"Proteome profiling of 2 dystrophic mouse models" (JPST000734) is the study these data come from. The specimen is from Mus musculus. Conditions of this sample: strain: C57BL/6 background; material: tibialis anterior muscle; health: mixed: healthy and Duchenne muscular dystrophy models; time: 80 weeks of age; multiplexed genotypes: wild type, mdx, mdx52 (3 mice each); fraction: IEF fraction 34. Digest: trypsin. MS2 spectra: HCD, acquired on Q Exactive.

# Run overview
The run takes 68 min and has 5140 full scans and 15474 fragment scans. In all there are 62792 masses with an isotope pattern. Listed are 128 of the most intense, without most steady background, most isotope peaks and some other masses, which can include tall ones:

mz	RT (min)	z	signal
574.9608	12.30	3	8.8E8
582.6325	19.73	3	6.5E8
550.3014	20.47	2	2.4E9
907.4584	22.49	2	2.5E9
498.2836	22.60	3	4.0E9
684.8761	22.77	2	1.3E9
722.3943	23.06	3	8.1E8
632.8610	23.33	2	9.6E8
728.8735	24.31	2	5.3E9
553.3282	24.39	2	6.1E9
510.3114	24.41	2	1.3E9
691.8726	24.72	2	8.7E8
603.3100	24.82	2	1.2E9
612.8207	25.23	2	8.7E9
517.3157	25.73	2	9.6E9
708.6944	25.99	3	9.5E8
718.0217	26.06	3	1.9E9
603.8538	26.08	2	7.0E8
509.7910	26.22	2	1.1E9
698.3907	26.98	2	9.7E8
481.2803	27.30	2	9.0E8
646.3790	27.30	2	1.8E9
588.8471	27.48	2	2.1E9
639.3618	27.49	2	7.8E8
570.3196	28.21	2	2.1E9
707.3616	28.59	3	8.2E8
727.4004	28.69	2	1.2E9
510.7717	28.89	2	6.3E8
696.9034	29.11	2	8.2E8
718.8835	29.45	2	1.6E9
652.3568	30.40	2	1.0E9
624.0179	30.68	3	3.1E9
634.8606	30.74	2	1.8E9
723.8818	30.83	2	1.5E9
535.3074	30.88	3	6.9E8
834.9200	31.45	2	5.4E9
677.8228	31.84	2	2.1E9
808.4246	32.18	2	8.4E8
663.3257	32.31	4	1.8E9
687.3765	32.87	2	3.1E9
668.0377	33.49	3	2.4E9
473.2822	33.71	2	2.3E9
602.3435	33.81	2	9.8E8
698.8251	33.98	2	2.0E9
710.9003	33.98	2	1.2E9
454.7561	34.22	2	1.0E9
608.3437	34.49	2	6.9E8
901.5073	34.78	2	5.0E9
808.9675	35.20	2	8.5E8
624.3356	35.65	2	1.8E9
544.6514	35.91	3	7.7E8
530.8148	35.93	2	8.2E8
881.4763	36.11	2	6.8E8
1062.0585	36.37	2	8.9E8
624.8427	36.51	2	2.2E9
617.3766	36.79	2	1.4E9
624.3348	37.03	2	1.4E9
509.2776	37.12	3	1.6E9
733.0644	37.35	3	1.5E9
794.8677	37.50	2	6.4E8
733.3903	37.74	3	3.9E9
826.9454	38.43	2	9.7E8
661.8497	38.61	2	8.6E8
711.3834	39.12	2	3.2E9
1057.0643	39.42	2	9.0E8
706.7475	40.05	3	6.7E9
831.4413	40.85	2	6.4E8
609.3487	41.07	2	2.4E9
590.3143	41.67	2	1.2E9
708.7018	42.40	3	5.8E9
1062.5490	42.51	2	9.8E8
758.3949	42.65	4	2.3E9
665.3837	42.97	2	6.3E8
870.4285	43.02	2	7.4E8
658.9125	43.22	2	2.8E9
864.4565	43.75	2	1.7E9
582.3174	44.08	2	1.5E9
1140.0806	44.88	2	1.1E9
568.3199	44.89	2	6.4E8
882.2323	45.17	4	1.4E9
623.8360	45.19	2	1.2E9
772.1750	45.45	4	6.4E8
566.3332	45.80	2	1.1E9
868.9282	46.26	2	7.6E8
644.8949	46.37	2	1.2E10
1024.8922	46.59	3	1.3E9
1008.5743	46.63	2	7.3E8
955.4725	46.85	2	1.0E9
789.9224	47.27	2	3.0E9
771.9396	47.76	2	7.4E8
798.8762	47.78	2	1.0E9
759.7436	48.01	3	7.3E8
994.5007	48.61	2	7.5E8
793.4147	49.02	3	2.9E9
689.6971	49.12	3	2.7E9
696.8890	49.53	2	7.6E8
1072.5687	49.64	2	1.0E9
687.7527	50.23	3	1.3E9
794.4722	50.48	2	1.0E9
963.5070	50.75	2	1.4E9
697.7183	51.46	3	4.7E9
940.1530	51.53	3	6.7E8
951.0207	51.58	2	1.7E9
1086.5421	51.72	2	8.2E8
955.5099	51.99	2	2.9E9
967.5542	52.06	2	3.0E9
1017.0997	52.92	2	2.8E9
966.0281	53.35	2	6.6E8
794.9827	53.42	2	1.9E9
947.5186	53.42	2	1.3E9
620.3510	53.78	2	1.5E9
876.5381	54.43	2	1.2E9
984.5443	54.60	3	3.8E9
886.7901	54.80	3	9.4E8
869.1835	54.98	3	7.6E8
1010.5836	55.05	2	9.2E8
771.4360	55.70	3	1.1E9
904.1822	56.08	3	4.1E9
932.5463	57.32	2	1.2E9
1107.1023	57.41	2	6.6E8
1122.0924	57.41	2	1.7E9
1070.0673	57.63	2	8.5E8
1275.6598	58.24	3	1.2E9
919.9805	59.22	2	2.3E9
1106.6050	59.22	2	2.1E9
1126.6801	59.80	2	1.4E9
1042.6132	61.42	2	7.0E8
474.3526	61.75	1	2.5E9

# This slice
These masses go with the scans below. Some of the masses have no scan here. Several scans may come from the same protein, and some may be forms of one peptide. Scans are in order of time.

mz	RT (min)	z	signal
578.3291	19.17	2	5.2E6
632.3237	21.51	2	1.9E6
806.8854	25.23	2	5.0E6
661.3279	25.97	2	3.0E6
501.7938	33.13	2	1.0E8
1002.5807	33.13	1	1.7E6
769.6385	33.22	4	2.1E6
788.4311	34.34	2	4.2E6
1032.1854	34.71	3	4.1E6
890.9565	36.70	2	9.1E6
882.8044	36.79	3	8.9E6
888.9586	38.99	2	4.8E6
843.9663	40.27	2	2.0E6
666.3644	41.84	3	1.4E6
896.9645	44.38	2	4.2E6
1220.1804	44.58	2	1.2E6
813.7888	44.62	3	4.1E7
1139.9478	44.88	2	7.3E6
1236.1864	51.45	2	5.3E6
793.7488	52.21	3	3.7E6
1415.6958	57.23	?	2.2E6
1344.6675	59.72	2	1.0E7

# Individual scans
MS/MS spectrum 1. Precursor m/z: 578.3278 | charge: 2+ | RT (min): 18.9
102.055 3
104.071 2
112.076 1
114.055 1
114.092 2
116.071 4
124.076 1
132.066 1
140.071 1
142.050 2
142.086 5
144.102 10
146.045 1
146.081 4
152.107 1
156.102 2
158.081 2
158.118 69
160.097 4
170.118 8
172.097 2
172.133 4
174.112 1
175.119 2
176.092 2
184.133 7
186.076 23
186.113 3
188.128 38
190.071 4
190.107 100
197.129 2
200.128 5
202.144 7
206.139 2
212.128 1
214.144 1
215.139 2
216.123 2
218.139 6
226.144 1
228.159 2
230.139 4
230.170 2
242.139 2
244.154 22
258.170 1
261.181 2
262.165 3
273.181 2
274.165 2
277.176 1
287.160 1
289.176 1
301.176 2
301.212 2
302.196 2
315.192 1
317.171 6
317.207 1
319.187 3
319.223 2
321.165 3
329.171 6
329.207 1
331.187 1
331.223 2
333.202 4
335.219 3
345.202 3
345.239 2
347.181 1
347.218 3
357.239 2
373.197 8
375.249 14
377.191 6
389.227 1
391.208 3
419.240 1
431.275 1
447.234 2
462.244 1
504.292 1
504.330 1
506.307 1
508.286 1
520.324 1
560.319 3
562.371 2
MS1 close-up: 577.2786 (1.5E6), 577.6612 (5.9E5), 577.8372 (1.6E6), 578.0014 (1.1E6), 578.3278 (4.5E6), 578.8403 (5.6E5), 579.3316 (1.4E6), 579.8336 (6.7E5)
Assigned peaks: -
Candidates, best first: no confident match

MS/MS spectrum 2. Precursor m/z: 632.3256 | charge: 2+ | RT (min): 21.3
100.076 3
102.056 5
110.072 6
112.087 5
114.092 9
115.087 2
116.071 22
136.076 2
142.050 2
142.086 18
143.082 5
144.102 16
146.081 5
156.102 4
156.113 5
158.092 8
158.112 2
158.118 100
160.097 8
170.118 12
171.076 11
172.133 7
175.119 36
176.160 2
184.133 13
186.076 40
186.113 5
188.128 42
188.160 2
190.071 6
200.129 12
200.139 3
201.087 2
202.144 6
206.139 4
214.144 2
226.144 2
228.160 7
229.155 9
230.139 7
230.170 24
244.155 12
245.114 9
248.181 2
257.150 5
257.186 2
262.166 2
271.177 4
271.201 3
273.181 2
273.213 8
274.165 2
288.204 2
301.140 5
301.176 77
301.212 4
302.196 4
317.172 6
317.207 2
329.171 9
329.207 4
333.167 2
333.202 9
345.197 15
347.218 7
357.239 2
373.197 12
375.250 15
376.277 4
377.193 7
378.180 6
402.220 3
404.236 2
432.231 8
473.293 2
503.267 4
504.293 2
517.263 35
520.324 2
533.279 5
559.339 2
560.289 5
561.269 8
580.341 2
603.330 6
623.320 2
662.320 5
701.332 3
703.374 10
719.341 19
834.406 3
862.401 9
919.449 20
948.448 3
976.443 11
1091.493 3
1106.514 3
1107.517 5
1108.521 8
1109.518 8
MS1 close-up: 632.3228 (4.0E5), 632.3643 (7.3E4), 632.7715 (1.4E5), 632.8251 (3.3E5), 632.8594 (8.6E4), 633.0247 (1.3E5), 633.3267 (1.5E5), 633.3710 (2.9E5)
Assigned peaks: 175.12 (y(1) +R); 288.20 (y(2) +I); 703.37 (y(6)); 919.45 (y(8) +SE); 345.20 (b(1) +(tmt)-D); 432.23 (b(2) +S); 561.27 (b(3) +E); 662.32 (b(4) +T); 719.34 (b(5) +G); 862.40 (b(6) +E(me)); 976.44 (b(7) +N); 158.09 (y(1)-NH3); 271.18 (y(2)-NH3); 701.33 (b(5)-H2O); 404.24 (a(2)); 533.28 (a(3)); 834.41 (a(6)); 948.45 (a(7)); 623.32 (p-H2O²⁺); 102.06 (immonium E); 112.09 (immonium R-NH3); 230.17 (tag ion)
Candidates, best first:
#1 (tmt)-DSETGE(me)NIR	90%

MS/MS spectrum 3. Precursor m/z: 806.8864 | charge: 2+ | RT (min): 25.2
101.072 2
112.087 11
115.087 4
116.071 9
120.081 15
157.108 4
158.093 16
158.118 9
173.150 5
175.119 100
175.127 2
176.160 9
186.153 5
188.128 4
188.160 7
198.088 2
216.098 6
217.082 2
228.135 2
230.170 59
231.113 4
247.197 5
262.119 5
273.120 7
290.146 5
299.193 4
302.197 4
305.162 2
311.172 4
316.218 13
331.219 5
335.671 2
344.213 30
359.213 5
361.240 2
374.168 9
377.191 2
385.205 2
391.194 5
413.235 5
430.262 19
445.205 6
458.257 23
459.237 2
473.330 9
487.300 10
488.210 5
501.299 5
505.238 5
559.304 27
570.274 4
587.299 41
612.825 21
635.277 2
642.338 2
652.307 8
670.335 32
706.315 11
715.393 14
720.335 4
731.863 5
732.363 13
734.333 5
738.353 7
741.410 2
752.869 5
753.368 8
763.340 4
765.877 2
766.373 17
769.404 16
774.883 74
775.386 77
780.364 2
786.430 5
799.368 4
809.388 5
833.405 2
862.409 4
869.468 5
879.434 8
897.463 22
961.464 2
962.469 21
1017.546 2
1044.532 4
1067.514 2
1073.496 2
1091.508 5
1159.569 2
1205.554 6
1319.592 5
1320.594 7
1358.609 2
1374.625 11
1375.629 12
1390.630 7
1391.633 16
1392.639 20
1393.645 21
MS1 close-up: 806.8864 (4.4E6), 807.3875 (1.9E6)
Assigned peaks: 175.12 (y(1) +R); 290.15 (y(2) +D); 391.19 (y(3) +T); 505.24 (y(4) +N); 652.31 (y(5) +F); 780.36 (y(6) +Q); 879.43 (y(7) +V); 635.28 (y(10)²⁺ +NEM(ox)); 344.21 (b(1) +(tmt)-N); 458.26 (b(2) +N); 587.30 (b(3) +E); 734.33 (b(4) +M(ox)); 833.41 (b(5) +V); 961.46 (b(6) +Q); 157.11 (y(1)-H2O); 158.09 (y(1)-NH3); 273.12 (y(2)-NH3); 374.17 (y(3)-NH3); 488.21 (y(4)-NH3); 763.34 (y(6)-NH3); 862.41 (y(7)-NH3); 962.47 (y(8)-CH4SO); 570.27 (b(3)-NH3); 670.34 (b(4)-CH4SO); 769.40 (b(5)-CH4SO); 897.46 (b(6)-CH4SO); 1044.53 (b(7)-CH4SO); 1091.51 (b(7)-NH3); 1205.55 (b(8)-NH3); 316.22 (a(1)); 430.26 (a(2)); 559.30 (a(3)); 774.88 (p-CH4SO²⁺); 101.07 (immonium Q); 112.09 (immonium R-NH3); 120.08 (immonium F); 230.17 (tag ion); 775.39 (p-CH4SO²⁺ 13C)
Candidates, best first:
#1 (tmt)-NNEM(ox)VQFNTDR	99%

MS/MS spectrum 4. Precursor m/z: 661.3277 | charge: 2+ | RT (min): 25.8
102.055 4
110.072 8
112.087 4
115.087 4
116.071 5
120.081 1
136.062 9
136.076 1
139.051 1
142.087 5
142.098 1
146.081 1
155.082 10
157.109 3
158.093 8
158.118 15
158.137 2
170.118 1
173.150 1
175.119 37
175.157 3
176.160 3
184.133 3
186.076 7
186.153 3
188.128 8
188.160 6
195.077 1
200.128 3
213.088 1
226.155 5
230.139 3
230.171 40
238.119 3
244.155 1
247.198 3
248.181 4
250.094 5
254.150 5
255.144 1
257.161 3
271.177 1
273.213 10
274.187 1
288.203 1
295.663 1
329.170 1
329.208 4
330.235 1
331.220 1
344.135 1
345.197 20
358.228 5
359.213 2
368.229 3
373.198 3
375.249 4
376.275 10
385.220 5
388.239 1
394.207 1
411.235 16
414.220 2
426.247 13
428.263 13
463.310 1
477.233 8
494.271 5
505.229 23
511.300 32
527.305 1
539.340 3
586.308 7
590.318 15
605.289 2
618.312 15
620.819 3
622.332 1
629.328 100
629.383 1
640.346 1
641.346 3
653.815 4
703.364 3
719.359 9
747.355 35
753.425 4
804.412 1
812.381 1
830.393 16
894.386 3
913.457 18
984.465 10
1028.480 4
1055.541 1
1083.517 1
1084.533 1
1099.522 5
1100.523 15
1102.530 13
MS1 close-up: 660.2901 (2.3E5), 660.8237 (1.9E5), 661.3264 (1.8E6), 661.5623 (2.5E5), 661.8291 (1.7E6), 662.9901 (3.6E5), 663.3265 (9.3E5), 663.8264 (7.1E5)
Assigned peaks: 175.12 (y(1) +R); 274.19 (y(2) +V); 428.26 (y(4) +PG); 345.20 (b(1) +(tmt)-D); 505.23 (b(2) +C(cam)); 618.31 (b(3) +I); 747.36 (b(4) +E); 894.39 (b(5) +M(ox)); 157.11 (y(1)-H2O); 158.09 (y(1)-NH3); 257.16 (y(2)-NH3); 411.24 (y(4)-NH3); 511.30 (y(5)-CH4SO); 640.35 (y(6)-CH4SO); 753.43 (y(7)-CH4SO); 913.46 (y(8)-CH4SO); 830.39 (b(5)-CH4SO); 984.47 (b(7)-CH4SO); 477.23 (a(2)); 590.32 (a(3)); 719.36 (a(4)); 629.33 (p-CH4SO²⁺); 254.15 (int PGV); 102.06 (immonium E); 112.09 (immonium R-NH3); 230.17 (tag ion)
Candidates, best first:
#1 (tmt)-DC(cam)IEM(ox)PGVR	99%

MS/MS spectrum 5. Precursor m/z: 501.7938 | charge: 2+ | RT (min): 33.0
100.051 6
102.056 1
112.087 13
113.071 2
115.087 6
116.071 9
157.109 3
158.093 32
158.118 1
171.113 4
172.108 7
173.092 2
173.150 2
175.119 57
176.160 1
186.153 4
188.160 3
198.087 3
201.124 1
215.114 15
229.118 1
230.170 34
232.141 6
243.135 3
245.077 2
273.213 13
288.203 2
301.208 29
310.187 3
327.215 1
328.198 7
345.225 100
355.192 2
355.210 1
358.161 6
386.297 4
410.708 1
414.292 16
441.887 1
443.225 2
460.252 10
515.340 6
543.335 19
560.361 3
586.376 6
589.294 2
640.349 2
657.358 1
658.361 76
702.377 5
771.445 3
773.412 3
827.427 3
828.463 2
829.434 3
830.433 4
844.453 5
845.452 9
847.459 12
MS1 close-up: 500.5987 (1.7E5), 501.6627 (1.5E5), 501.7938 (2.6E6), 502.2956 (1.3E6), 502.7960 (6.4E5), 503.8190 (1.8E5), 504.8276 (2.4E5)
Assigned peaks: 175.12 (y(1) +R); 232.14 (y(2) +G); 345.23 (y(3) +L); 460.25 (y(4) +D); 589.29 (y(5) +E); 702.38 (y(6) +L); 301.21 (b(1) +(tmt)-A); 414.29 (b(2) +L); 543.34 (b(3) +E); 658.36 (b(4) +D); 771.45 (b(5) +L); 828.46 (b(6) +G); 157.11 (y(1)-H2O); 158.09 (y(1)-NH3); 215.11 (y(2)-NH3); 327.22 (y(3)-H2O); 328.20 (y(3)-NH3); 443.23 (y(4)-NH3); 640.35 (b(4)-H2O); 273.21 (a(1)); 386.30 (a(2)); 515.34 (a(3)); 171.11 (int LG); 201.12 (int DL-CO); 229.12 (int DL); 243.14 (int LE); 245.08 (int ED); 358.16 (int LED); 102.06 (immonium E); 112.09 (immonium R-NH3); 230.17 (tag ion)
Candidates, best first:
#1 (tmt)-ALEDLGR	99%

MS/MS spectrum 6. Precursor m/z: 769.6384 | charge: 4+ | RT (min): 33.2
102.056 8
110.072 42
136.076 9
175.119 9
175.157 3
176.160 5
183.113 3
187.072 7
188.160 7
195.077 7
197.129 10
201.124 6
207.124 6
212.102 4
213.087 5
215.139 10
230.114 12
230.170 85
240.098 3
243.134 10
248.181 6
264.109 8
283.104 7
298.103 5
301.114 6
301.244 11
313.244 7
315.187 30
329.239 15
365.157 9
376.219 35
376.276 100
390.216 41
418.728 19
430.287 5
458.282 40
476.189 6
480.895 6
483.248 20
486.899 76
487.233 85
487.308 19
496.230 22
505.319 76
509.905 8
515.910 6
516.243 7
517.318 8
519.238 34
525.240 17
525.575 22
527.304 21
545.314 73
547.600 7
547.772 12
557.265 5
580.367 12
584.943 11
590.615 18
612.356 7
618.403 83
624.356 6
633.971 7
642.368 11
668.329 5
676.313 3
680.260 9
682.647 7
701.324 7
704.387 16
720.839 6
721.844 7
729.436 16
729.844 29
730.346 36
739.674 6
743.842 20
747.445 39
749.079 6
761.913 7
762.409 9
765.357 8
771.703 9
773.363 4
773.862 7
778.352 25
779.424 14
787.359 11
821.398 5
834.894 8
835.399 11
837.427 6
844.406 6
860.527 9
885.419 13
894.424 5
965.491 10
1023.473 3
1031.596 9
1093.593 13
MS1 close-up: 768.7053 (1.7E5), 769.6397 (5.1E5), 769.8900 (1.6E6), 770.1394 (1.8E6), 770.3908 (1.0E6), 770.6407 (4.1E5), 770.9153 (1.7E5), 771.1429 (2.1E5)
Assigned peaks: 376.28 (y(1) +K(tmt)); 505.32 (y(2) +E); 618.40 (y(3) +L); 747.45 (y(4) +E); 860.53 (y(5) +L); 1031.60 (y(7) +GN); 844.41 (y(21)³⁺); 329.24 (b(1) +(tmt)-V); 458.28 (b(2) +E); 545.31 (b(3) +S); 642.37 (b(4) +P); 779.42 (b(5) +H); 390.22 (b(5)²⁺); 418.73 (b(6)²⁺ +G); 965.49 (b(7) +E); 483.25 (b(7)²⁺); 547.77 (b(8)²⁺ +E); 743.84 (b(12)²⁺); 496.23 (b(12)³⁺); 787.36 (b(13)²⁺ +S); 525.24 (b(13)³⁺); 894.42 (b(15)²⁺ +LT); 701.32 (b(18)³⁺ +QEG); 487.31 (y(2)-H2O); 729.44 (y(4)-H2O); 527.30 (b(3)-H2O); 624.36 (b(4)-H2O); 778.35 (b(13)-H2O²⁺); 834.89 (b(14)-H2O²⁺); 885.42 (b(15)-H2O²⁺); 301.24 (a(1)); 430.29 (a(2)); 517.32 (a(3)); 183.11 (int SL-H2O); 187.07 (int GE); 197.13 (int LT-H2O); 201.12 (int SL); 212.10 (int TQ-H2O); 215.14 (int LT); 230.11 (int TQ); 243.13 (int LE); 283.10 (int EGN-H2O); 301.11 (int EGN); 102.06 (immonium E); 110.07 (immonium H); 230.17 (tag ion); 525.58 (b(13)³⁺ 13C); 835.40 (b(14)-H2O²⁺ 13C)
Candidates, best first:
#1 (tmt)-VESPHGEETD(-h2o)GHSLTQEGNLELEK(tmt)	75%
#2 (tmt)-VESPHGEET(-h2o)DGHSLTQEGNLELEK(tmt)	10%
Same sequence; the site is what is uncertain.

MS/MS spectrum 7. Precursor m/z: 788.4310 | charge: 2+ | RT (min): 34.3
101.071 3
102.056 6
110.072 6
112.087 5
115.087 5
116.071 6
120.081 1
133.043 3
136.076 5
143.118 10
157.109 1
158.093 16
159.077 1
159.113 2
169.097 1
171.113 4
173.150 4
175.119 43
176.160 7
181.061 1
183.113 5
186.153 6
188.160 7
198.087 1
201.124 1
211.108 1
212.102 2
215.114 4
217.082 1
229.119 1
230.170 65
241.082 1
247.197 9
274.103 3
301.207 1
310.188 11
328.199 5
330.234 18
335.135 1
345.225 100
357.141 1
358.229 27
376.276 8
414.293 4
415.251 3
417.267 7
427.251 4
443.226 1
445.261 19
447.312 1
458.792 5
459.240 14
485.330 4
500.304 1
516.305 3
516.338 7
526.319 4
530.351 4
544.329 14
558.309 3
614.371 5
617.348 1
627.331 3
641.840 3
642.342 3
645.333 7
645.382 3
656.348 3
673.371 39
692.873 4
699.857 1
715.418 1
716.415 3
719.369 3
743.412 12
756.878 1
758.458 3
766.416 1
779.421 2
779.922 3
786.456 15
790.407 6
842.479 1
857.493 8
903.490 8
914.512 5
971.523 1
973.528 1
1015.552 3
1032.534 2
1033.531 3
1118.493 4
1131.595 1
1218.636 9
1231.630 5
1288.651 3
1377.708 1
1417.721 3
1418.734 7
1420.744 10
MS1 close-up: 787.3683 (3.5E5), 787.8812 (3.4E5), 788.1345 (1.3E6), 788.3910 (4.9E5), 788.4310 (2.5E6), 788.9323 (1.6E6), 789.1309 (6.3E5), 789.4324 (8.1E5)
Assigned peaks: 175.12 (y(1) +R); 345.23 (y(3) +GI); 719.37 (y(7)); 790.41 (y(8) +A); 903.49 (y(9) +I); 1032.53 (y(10) +E); 1131.60 (y(11) +V); 1218.64 (y(12) +S); 358.23 (b(1) +(tmt)-Q); 445.26 (b(2) +S); 544.33 (b(3) +V); 673.37 (b(4) +E); 786.46 (b(5) +I); 857.49 (b(6) +A); 914.51 (b(7) +G); 1231.63 (b(10) +TTD); 1288.65 (b(11) +G); 157.11 (y(1)-H2O); 158.09 (y(1)-NH3); 328.20 (y(3)-NH3); 443.23 (y(4)-NH3); 427.25 (b(2)-H2O); 526.32 (b(3)-H2O); 656.35 (b(4)-NH3); 330.23 (a(1)); 417.27 (a(2)); 516.34 (a(3)); 645.38 (a(4)); 758.46 (a(5)); 779.42 (p-H2O²⁺); 779.92 (p-NH3²⁺); 143.12 (int GI-CO); 159.08 (int GT); 171.11 (int GI); 201.12 (int VE-CO); 211.11 (int VE-H2O); 217.08 (int TD); 229.12 (int VE); 274.10 (int TDG); 101.07 (immonium Q); 102.06 (immonium E); 112.09 (immonium R-NH3); 230.17 (tag ion); 1033.53 (y(10) 13C)
Candidates, best first:
#1 (tmt)-QSVEIAGTTDGIR	99%

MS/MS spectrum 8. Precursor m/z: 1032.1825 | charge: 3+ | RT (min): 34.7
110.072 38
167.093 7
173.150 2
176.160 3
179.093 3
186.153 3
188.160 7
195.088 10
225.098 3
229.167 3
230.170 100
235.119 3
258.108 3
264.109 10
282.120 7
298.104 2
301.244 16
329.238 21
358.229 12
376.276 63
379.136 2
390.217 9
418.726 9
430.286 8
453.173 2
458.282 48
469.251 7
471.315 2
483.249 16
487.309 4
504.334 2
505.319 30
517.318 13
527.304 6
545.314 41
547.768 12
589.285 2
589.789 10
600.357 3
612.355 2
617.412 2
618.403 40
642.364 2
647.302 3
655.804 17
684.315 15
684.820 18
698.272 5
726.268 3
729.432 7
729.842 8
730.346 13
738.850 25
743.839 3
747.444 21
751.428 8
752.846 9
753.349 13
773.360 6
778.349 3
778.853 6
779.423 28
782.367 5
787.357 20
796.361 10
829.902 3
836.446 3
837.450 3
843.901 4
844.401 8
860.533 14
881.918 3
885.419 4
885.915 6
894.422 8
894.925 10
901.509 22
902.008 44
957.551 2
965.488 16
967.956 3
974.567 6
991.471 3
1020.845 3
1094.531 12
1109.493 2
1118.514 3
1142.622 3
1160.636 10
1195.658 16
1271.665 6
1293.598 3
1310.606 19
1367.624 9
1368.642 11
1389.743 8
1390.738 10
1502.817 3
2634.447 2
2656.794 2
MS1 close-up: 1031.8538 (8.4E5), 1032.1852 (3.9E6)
Assigned peaks: 376.28 (y(1) +K(tmt)); 505.32 (y(2) +E); 618.40 (y(3) +L); 747.44 (y(4) +E); 860.53 (y(5) +L); 974.57 (y(6) +N); 1160.64 (y(8) +EG); 1389.74 (y(10) +TQ); 1502.82 (y(11) +L); 329.24 (b(1) +(tmt)-V); 458.28 (b(2) +E); 545.31 (b(3) +S); 642.36 (b(4) +P); 779.42 (b(5) +H); 390.22 (b(5)²⁺); 836.45 (b(6) +G); 418.73 (b(6)²⁺); 965.49 (b(7) +E); 483.25 (b(7)²⁺); 1094.53 (b(8) +E); 547.77 (b(8)²⁺); 1310.61 (b(10) +TD); 655.80 (b(10)²⁺); 1367.62 (b(11) +G); 684.32 (b(11)²⁺); 752.85 (b(12)²⁺ +H); 796.36 (b(13)²⁺ +S); 487.31 (y(2)-H2O); 729.43 (y(4)-H2O); 957.55 (y(6)-NH3); 1142.62 (y(8)-H2O); 1271.67 (y(9)-NH3); 527.30 (b(3)-H2O); 589.29 (b(9)-H2O²⁺); 743.84 (b(12)-H2O²⁺); 787.36 (b(13)-H2O²⁺); 843.90 (b(14)-H2O²⁺); 894.42 (b(15)-H2O²⁺); 301.24 (a(1)); 430.29 (a(2)); 517.32 (a(3)); 751.43 (a(5)); 167.09 (int HG-CO); 195.09 (int HG); 225.10 (int HS); 235.12 (int PH); 258.11 (int QE); 264.11 (int GHS-H2O); 282.12 (int GHS); 453.17 (int HGEE); 110.07 (immonium H); 230.17 (tag ion); 589.79 (b(9)-H2O²⁺ 13C); 684.82 (b(11)²⁺ 13C); 753.35 (b(12)²⁺ 13C); 837.45 (b(6) 13C); 844.40 (b(14)-H2O²⁺ 13C); 894.93 (b(15)-H2O²⁺ 13C); 1390.74 (y(10) 13C)
Candidates, best first:
#1 (tmt)-VESPHGEETDGHSLTQEGNLELEK(tmt) selected as M+1	85%
#2 (tmt)-VESPHGEETDGHSLTQ(deam)EGNLELEK(tmt)	10%
The extra dalton could be deamidation or an isotope peak.

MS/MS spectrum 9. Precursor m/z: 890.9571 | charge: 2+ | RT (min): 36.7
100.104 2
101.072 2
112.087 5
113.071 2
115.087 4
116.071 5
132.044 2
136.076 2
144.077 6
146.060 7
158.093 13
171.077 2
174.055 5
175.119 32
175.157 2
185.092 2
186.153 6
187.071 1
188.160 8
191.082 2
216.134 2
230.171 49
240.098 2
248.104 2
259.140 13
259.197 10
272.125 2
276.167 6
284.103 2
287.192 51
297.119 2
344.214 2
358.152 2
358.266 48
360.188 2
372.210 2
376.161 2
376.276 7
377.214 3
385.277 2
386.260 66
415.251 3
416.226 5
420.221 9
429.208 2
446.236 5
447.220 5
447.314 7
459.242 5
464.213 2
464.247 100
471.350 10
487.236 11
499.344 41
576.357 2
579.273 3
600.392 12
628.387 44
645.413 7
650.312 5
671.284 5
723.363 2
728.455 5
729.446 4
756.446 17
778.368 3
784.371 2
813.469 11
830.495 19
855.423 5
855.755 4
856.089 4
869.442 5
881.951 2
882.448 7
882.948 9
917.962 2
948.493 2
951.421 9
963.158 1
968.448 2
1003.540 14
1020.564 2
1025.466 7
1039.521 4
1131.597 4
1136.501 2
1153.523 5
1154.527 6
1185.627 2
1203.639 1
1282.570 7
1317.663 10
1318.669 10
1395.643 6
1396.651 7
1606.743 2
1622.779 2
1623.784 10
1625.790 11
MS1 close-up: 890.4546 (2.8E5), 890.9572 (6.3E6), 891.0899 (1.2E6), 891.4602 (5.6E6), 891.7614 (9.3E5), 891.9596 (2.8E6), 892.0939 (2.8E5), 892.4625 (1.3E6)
Assigned peaks: 175.12 (y(1) +R); 276.17 (y(2) +T); 377.21 (y(3) +T); 464.25 (y(4) +S); 579.27 (y(5) +D); 650.31 (y(6) +A); 778.37 (y(7) +Q); 968.45 (y(8) +W(kyn)); 1025.47 (y(9) +G); 1153.52 (y(10) +Q); 1282.57 (y(11) +E); 1395.64 (y(12) +L); 287.19 (b(1) +(tmt)-G); 386.26 (b(2) +V); 499.34 (b(3) +L); 628.39 (b(4) +E); 756.45 (b(5) +Q); 813.47 (b(6) +G); 1003.54 (b(7) +W(kyn)); 1131.60 (b(8) +Q); 1317.66 (b(10) +AD); 158.09 (y(1)-NH3); 259.14 (y(2)-NH3); 360.19 (y(3)-NH3); 446.24 (y(4)-H2O); 447.22 (y(4)-NH3); 951.42 (y(8)-NH3); 1136.50 (y(10)-NH3); 259.20 (a(1)); 358.27 (a(2)); 471.35 (a(3)); 600.39 (a(4)); 728.46 (a(5)); 881.95 (p-H2O²⁺); 882.45 (p-NH3²⁺); 187.07 (int AD); 248.10 (int GW(kyn)); 376.16 (int QGW(kyn)); 101.07 (immonium Q); 112.09 (immonium R-NH3); 230.17 (tag ion); 882.95 (p-NH3²⁺ 13C); 1154.53 (y(10) 13C); 1318.67 (b(10) 13C); 1396.65 (y(12) 13C)
Candidates, best first:
#1 (tmt)-GVLEQGW(kyn)QADSTTR	90%

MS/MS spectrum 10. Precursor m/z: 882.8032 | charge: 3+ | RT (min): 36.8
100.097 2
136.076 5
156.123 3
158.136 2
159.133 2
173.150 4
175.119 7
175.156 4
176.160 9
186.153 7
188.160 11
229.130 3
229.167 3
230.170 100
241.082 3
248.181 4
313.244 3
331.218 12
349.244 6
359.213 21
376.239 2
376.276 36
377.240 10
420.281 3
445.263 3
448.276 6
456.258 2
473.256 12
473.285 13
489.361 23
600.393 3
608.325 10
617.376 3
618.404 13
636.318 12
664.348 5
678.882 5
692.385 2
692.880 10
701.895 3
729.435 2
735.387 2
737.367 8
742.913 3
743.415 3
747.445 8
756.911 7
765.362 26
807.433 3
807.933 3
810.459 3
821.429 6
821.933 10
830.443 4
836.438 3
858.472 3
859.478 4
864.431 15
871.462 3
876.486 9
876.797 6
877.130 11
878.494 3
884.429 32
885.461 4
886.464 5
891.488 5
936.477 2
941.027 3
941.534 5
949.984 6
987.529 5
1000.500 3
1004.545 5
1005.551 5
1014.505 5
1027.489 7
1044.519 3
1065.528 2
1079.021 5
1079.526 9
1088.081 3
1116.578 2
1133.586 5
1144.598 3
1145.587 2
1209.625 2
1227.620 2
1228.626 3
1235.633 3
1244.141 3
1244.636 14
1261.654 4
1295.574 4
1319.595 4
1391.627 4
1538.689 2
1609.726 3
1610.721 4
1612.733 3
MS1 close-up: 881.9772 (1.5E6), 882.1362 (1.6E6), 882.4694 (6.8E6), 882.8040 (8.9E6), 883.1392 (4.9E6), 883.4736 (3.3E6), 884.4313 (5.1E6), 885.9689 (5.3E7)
Assigned peaks: 376.28 (y(1) +K(tmt)); 489.36 (y(2) +L); 618.40 (y(3) +E); 747.45 (y(4) +E); 876.49 (y(5) +E); 1004.55 (y(6) +Q); 1133.59 (y(7) +E); 1261.65 (y(8) +Q); 891.49 (y(10)²⁺ +YK(tmt)); 941.03 (y(11)²⁺ +V); 1005.55 (y(12)²⁺ +E); 359.21 (b(1) +(tmt)-E); 473.26 (b(2) +N); 636.32 (b(3) +Y); 765.36 (b(4) +E); 864.43 (b(5) +V); 1027.49 (b(6) +Y); 692.88 (b(7)²⁺ +K(tmt)); 756.91 (b(8)²⁺ +Q); 821.43 (b(9)²⁺ +E); 885.46 (b(10)²⁺ +Q); 949.98 (b(11)²⁺ +E); 1014.51 (b(12)²⁺ +E); 1079.02 (b(13)²⁺ +E); 600.39 (y(3)-H2O); 729.44 (y(4)-H2O); 858.47 (y(5)-H2O); 987.53 (y(6)-NH3); 331.22 (a(1)); 445.26 (a(2)); 608.33 (a(3)); 737.37 (a(4)); 836.44 (a(5)); 876.80 (p-NH3³⁺); 136.08 (immonium Y); 230.17 (tag ion); 821.93 (b(9)²⁺ 13C); 859.48 (y(5)-H2O 13C); 877.13 (p-NH3³⁺ 13C); 941.53 (y(11)²⁺ 13C); 1079.53 (b(13)²⁺ 13C)
Candidates, best first:
#1 (tmt)-ENYEVYK(tmt)QEQEEELK(tmt) selected as M+1	99%

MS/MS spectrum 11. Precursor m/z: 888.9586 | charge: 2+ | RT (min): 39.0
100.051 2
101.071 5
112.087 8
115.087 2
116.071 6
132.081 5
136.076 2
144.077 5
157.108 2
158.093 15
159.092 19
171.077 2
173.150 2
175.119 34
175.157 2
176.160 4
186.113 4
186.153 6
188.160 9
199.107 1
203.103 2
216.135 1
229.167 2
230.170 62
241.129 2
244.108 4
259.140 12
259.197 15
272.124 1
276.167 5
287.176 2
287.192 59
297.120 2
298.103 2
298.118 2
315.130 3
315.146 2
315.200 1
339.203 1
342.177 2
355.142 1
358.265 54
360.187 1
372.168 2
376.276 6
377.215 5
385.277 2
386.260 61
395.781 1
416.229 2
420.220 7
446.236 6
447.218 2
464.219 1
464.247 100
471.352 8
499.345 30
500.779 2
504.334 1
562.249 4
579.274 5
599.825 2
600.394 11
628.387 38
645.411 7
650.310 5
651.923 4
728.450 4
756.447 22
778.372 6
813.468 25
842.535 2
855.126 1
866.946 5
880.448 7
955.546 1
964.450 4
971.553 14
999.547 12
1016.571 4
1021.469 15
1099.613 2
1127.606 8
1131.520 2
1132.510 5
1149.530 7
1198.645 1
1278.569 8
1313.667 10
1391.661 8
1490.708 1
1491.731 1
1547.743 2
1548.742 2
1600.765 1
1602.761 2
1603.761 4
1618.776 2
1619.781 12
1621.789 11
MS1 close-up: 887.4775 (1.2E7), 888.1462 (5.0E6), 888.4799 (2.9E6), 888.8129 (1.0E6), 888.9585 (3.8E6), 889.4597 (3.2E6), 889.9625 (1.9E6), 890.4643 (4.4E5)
Compared with scan 9, this peptide measures about 4.00 Da lighter. Shared peaks include scan 9's b(6), y(1), y(2), y(3), y(4), y(5), y(6) and y(7). Shifted by that mass: scan 9's b(7) to 999.55, b(8) to 1127.61, b(10) to 1313.67, y(8) to 964.45, y(9) to 1021.47.
Assigned peaks: 175.12 (y(1) +R); 276.17 (y(2) +T); 377.22 (y(3) +T); 464.25 (y(4) +S); 579.27 (y(5) +D); 650.31 (y(6) +A); 778.37 (y(7) +Q); 964.45 (y(8) +W); 1021.47 (y(9) +G); 1149.53 (y(10) +Q); 1278.57 (y(11) +E); 1391.66 (y(12) +L); 287.19 (b(1) +(tmt)-G); 386.26 (b(2) +V); 499.35 (b(3) +L); 628.39 (b(4) +E); 756.45 (b(5) +Q); 813.47 (b(6) +G); 999.55 (b(7) +W); 1127.61 (b(8) +Q); 1198.65 (b(9) +A); 1313.67 (b(10) +D); 157.11 (y(1)-H2O); 158.09 (y(1)-NH3); 259.14 (y(2)-NH3); 360.19 (y(3)-NH3); 446.24 (y(4)-H2O); 447.22 (y(4)-NH3); 562.25 (y(5)-NH3); 1131.52 (y(10)-H2O); 1132.51 (y(10)-NH3); 259.20 (a(1)); 358.27 (a(2)); 471.35 (a(3)); 600.39 (a(4)); 728.45 (a(5)); 971.55 (a(7)); 1099.61 (a(8)); 880.45 (p-NH3²⁺); 203.10 (int TT); 244.11 (int GW); 297.12 (int EQG-H2O); 315.13 (int EQG); 315.15 (int WQ); 372.17 (int QGW); 101.07 (immonium Q); 112.09 (immonium R-NH3); 159.09 (immonium W); 230.17 (tag ion)
Candidates, best first:
#1 (tmt)-GVLEQGWQADSTTR	99%

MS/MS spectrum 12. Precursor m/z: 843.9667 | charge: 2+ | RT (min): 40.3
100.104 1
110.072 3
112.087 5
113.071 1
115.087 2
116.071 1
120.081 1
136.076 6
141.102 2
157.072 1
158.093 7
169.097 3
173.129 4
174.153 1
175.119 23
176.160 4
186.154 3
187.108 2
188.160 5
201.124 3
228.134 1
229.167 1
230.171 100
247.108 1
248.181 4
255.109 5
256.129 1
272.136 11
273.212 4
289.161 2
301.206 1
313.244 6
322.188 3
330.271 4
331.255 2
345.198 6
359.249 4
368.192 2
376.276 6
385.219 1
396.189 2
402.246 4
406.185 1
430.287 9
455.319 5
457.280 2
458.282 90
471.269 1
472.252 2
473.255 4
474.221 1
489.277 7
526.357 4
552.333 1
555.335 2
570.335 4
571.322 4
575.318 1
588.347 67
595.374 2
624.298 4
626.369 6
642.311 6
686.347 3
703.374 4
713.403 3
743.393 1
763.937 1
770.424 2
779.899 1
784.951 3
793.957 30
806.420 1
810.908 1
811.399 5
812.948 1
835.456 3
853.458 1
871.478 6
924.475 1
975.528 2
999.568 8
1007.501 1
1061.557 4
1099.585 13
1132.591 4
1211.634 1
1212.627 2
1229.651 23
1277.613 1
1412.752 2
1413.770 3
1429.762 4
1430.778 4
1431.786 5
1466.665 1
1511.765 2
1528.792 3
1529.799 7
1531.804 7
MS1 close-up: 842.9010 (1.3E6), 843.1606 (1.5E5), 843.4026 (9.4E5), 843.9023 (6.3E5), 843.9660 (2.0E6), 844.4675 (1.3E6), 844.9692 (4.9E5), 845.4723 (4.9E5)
Assigned peaks: 175.12 (y(1) +R); 289.16 (y(2) +N); 402.25 (y(3) +L); 489.28 (y(4) +S); 588.35 (y(5) +V); 703.37 (y(6) +D); 1061.56 (y(10)); 1132.59 (y(11) +A); 1229.65 (y(12) +P); 458.28 (b(1) +(tmt)-K(succ)); 555.34 (b(2) +P); 626.37 (b(3) +A); 713.40 (b(4) +S); 770.42 (b(5) +G); 871.48 (b(6) +T); 1099.59 (b(8) +LD); 158.09 (y(1)-NH3); 272.14 (y(2)-NH3); 385.22 (y(3)-NH3); 471.27 (y(4)-H2O); 472.25 (y(4)-NH3); 570.34 (y(5)-H2O); 571.32 (y(5)-NH3); 686.35 (y(6)-NH3); 1211.63 (y(12)-H2O); 1212.63 (y(12)-NH3); 853.46 (b(6)-H2O); 430.29 (a(1)); 835.46 (p-NH3²⁺); 141.10 (int PA-CO); 169.10 (int PA); 173.13 (int SL-CO); 187.11 (int VS); 201.12 (int SL); 228.13 (int LN); 256.13 (int PAS); 112.09 (immonium R-NH3); 230.17 (tag ion)
Candidates, best first:
#1 (tmt)-K(succ)PASGTLDVSLNR	90%

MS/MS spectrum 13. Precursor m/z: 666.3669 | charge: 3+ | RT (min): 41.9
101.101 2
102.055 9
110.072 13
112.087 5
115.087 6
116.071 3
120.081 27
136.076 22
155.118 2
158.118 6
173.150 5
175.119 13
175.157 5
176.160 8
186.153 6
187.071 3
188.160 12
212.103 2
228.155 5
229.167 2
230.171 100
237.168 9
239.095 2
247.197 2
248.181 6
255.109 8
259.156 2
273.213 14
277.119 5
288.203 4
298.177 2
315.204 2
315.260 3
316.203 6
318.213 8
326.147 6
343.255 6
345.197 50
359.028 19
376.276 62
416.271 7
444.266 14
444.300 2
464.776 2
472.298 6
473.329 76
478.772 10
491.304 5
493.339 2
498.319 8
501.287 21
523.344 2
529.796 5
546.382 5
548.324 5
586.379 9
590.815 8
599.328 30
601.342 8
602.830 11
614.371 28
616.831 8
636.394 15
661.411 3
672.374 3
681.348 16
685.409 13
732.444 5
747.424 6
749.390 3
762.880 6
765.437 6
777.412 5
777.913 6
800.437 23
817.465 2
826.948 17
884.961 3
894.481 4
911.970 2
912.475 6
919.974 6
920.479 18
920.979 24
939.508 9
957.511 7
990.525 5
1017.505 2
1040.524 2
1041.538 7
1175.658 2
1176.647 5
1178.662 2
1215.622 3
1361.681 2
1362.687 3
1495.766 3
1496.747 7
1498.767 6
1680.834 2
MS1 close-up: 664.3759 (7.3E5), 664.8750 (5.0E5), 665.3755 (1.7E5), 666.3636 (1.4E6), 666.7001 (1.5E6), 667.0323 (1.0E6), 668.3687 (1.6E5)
Assigned peaks: 376.28 (y(1) +K(tmt)); 473.33 (y(2) +P); 237.17 (y(2)²⁺); 636.39 (y(3) +Y); 765.44 (y(4) +E); 894.48 (y(5) +E); 1041.54 (y(6) +F); 599.33 (y(7)²⁺ +R); 777.41 (y(11)²⁺); 826.95 (y(12)²⁺ +V); 345.20 (b(1) +(tmt)-D); 444.27 (b(2) +V); 501.29 (b(3) +G); 614.37 (b(4) +L); 685.41 (b(5) +A); 800.44 (b(6) +D); 478.77 (b(7)²⁺ +R); 616.83 (b(9)²⁺ +FE); 1361.68 (b(10) +E); 681.35 (b(10)²⁺); 762.88 (b(11)²⁺ +Y); 747.42 (y(4)-H2O); 590.82 (y(7)-NH3²⁺); 939.51 (b(7)-NH3); 1215.62 (b(9)-NH3); 416.27 (a(2)); 586.38 (a(4)); 187.07 (int AD); 277.12 (int FE); 102.06 (immonium E); 112.09 (immonium R-NH3); 120.08 (immonium F); 136.08 (immonium Y); 230.17 (tag ion); 777.91 (y(11)²⁺ 13C); 1362.69 (b(10) 13C)
Candidates, best first:
#1 (tmt)-DVGLADRFEEYPK(tmt)	99%

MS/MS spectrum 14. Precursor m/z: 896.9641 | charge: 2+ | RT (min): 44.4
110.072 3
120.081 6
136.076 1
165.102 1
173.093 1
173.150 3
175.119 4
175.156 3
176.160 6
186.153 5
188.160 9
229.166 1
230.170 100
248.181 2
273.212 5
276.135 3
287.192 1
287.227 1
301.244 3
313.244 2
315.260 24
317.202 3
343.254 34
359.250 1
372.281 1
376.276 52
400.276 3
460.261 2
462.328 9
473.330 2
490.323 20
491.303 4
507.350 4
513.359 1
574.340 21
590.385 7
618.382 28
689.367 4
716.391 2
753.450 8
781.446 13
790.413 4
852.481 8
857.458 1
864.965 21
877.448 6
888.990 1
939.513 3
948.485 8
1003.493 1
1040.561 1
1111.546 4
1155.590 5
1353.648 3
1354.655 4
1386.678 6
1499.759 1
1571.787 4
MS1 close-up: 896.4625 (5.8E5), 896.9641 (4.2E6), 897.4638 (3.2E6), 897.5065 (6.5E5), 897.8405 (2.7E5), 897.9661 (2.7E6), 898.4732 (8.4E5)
Assigned peaks: 376.28 (y(1) +K(tmt)); 491.30 (y(2) +D); 343.25 (b(1) +(tmt)-L); 490.32 (b(2) +F); 618.38 (b(3) +Q); 781.45 (b(4) +Y); 852.48 (b(5) +A); 939.51 (b(6) +S); 1040.56 (b(7) +T); 1155.59 (b(8) +D); 359.25 (y(1)-NH3); 574.34 (y(3)-CH4SO); 689.37 (y(4)-CH4SO); 790.41 (y(5)-CH4SO); 877.45 (y(6)-CH4SO); 948.49 (y(7)-CH4SO); 1111.55 (y(8)-CH4SO); 1386.68 (y(10)-CH4SO); 1353.65 (b(10)-CH4SO); 315.26 (a(1)); 462.33 (a(2)); 590.39 (a(3)); 753.45 (a(4)); 864.97 (p-CH4SO²⁺); 276.14 (int FQ); 120.08 (immonium F); 136.08 (immonium Y); 230.17 (tag ion); 1354.66 (b(10)-CH4SO 13C)
Candidates, best first:
#1 (tmt)-LFQYASTDM(ox)DK(tmt)	99%

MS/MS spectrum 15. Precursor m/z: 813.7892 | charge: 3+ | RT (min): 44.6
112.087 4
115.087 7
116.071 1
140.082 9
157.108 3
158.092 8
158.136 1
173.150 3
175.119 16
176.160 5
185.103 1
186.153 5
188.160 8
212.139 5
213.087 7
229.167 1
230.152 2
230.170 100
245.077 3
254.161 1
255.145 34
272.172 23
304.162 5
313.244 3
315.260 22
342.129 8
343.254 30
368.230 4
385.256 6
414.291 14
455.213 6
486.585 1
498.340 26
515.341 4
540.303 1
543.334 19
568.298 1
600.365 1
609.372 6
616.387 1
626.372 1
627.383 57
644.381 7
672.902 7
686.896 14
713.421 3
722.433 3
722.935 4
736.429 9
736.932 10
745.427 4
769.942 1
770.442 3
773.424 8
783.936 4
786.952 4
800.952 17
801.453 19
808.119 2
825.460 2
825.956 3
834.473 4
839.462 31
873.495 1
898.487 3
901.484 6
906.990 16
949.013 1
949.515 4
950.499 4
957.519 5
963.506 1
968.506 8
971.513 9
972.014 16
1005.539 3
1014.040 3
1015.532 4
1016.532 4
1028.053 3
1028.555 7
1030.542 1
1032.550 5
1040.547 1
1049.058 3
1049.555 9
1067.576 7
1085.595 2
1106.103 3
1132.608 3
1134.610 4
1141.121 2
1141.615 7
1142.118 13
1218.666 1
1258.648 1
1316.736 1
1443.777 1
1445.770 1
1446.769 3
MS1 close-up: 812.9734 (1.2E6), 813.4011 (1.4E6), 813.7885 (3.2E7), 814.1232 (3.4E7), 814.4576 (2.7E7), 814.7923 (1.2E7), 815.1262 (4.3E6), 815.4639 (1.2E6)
Assigned peaks: 175.12 (y(1) +R); 272.17 (y(2) +P); 385.26 (y(3) +L); 498.34 (y(4) +L); 627.38 (y(5) +E); 839.46 (y(7) +PD); 968.51 (y(8) +E); 1067.58 (y(9) +V); 769.94 (y(11)²⁺ +NK(tmt)); 898.49 (y(13)²⁺ +EQ); 949.01 (y(14)²⁺ +T); 1049.06 (y(16)²⁺ +AE); 343.25 (b(1) +(tmt)-I); 414.29 (b(2) +A); 543.33 (b(3) +E); 644.38 (b(4) +T); 773.42 (b(5) +E); 901.48 (b(6) +Q); 1015.53 (b(7) +N); 686.90 (b(8)²⁺ +K(tmt)); 736.43 (b(9)²⁺ +V); 800.95 (b(10)²⁺ +E); 906.99 (b(12)²⁺ +PD); 971.51 (b(13)²⁺ +E); 1028.05 (b(14)²⁺ +L); 157.11 (y(1)-H2O); 158.09 (y(1)-NH3); 254.16 (y(2)-H2O); 255.15 (y(2)-NH3); 368.23 (y(3)-NH3); 609.37 (y(5)-H2O); 950.50 (y(8)-H2O); 1049.56 (y(9)-H2O); 825.46 (y(12)-NH3²⁺); 1040.55 (y(16)-NH3²⁺); 626.37 (b(4)-H2O); 315.26 (a(1)); 515.34 (a(3)); 616.39 (a(4)); 745.43 (a(5)); 808.12 (p-NH3³⁺); 213.09 (int PD); 245.08 (int DE); 342.13 (int EPD); 455.21 (int PDEL); 568.30 (int PDELL); 600.37 (int QNK(tmt)); 112.09 (immonium R-NH3); 230.17 (tag ion); 736.93 (b(9)²⁺ 13C); 801.45 (b(10)²⁺ 13C); 825.96 (y(12)-NH3²⁺ 13C); 972.01 (b(13)²⁺ 13C); 1016.53 (b(7) 13C); 1028.56 (b(14)²⁺ 13C)
Candidates, best first:
#1 (tmt)-IAETEQNK(tmt)VEPDELLPR	99%

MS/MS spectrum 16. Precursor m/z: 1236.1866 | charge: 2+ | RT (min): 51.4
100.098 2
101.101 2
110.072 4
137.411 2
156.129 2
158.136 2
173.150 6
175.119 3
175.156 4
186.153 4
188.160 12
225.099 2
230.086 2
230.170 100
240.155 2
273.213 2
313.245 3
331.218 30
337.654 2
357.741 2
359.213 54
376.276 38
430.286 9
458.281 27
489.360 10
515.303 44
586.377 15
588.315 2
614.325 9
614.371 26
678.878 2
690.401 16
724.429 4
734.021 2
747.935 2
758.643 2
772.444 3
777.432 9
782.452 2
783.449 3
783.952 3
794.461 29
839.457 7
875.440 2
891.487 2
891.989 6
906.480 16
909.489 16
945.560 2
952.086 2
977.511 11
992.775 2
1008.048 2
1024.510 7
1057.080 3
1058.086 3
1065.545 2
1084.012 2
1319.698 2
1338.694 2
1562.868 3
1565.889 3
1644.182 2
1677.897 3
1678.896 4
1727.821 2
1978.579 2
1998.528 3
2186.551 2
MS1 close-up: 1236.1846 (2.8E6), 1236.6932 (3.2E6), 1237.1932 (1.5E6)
Assigned peaks: 376.28 (y(1) +K(tmt)); 489.36 (y(2) +L); 794.46 (y(4) +SW(diox)); 909.49 (y(5) +D); 1024.51 (y(6) +D); 747.94 (y(8)²⁺ +LK(tmt)); 1565.89 (y(9) +A); 783.45 (y(9)²⁺); 1057.08 (y(14)²⁺); 359.21 (b(1) +(tmt)-E); 458.28 (b(2) +V); 515.30 (b(3) +G); 614.37 (b(4) +V); 777.43 (b(5) +Y); 906.48 (b(6) +E); 977.51 (b(7) +A); 724.43 (b(9)²⁺ +LK(tmt)); 1562.87 (b(10) +D); 1677.90 (b(11) +D); 839.46 (b(11)²⁺); 690.40 (y(3)-NH3); 891.49 (y(5)-H2O); 331.22 (a(1)); 430.29 (a(2)); 586.38 (a(4)); 588.32 (int K(tmt)DD); 230.17 (tag ion); 783.95 (y(9)²⁺ 13C); 1678.90 (b(11) 13C)
Candidates, best first:
#1 (tmt)-EVGVYEALK(tmt)DDSW(diox)LK(tmt)	90%

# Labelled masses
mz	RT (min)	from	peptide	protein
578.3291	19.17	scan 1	unassigned	-
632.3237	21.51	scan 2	(tmt)-DSETGE(me)NIR	Hspa9
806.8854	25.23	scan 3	(tmt)-NNEM(ox)VQFNTDR	Myot
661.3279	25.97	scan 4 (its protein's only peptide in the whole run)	(tmt)-DC(cam)IEM(ox)PGVR	Lman2l (rests on one peptide)
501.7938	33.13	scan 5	(tmt)-ALEDLGR	Acsl1
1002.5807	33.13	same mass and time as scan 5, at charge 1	(tmt)-ALEDLGR	Acsl1
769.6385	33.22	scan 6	(tmt)-VESPHGEETD(-h2o)GHSLTQEGNLELEK(tmt) (site uncertain)	Cmya5
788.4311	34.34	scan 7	(tmt)-QSVEIAGTTDGIR	Acsl1
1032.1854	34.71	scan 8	(tmt)-VESPHGEETDGHSLTQEGNLELEK(tmt) selected as M+1	Cmya5
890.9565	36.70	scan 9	(tmt)-GVLEQGW(kyn)QADSTTR	Cops8
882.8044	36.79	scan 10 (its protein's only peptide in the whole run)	(tmt)-ENYEVYK(tmt)QEQEEELK(tmt) selected as M+1	Dnajc25 (rests on one peptide)
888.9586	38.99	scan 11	(tmt)-GVLEQGWQADSTTR	Cops8
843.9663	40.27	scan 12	(tmt)-K(succ)PASGTLDVSLNR	Cops8
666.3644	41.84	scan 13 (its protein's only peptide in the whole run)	(tmt)-DVGLADRFEEYPK(tmt)	Mettl14 (rests on one peptide)
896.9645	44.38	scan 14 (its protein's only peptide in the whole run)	(tmt)-LFQYASTDM(ox)DK(tmt)	Mef2a (or a close relative) (rests on one peptide)
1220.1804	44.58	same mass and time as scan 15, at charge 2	(tmt)-IAETEQNK(tmt)VEPDELLPR	a variant or close relative of Cmya5
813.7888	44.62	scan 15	(tmt)-IAETEQNK(tmt)VEPDELLPR	a variant or close relative of Cmya5
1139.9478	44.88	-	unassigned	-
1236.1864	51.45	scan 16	(tmt)-EVGVYEALK(tmt)DDSW(diox)LK(tmt)	Mdh1
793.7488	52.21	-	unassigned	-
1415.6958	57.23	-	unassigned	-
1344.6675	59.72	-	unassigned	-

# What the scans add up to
- Scans 5 and 7: 2 peptides of Long-chain-fatty-acid--CoA ligase 1 (Acsl1, P41216). These scans cover residues 60-72 and 251-257 of its 699 residues.
- Scans 6, 8 and 15: 2 peptides of Cardiomyopathy-associated protein 5 (Cmya5, Q70KF4) or of its close relatives.
- Scans 9, 11 and 12: 2 peptides of COP9 signalosome complex subunit 8 (Cops8, Q8VBV7). These scans cover residues 147-160 and 166-178 of its 209 residues.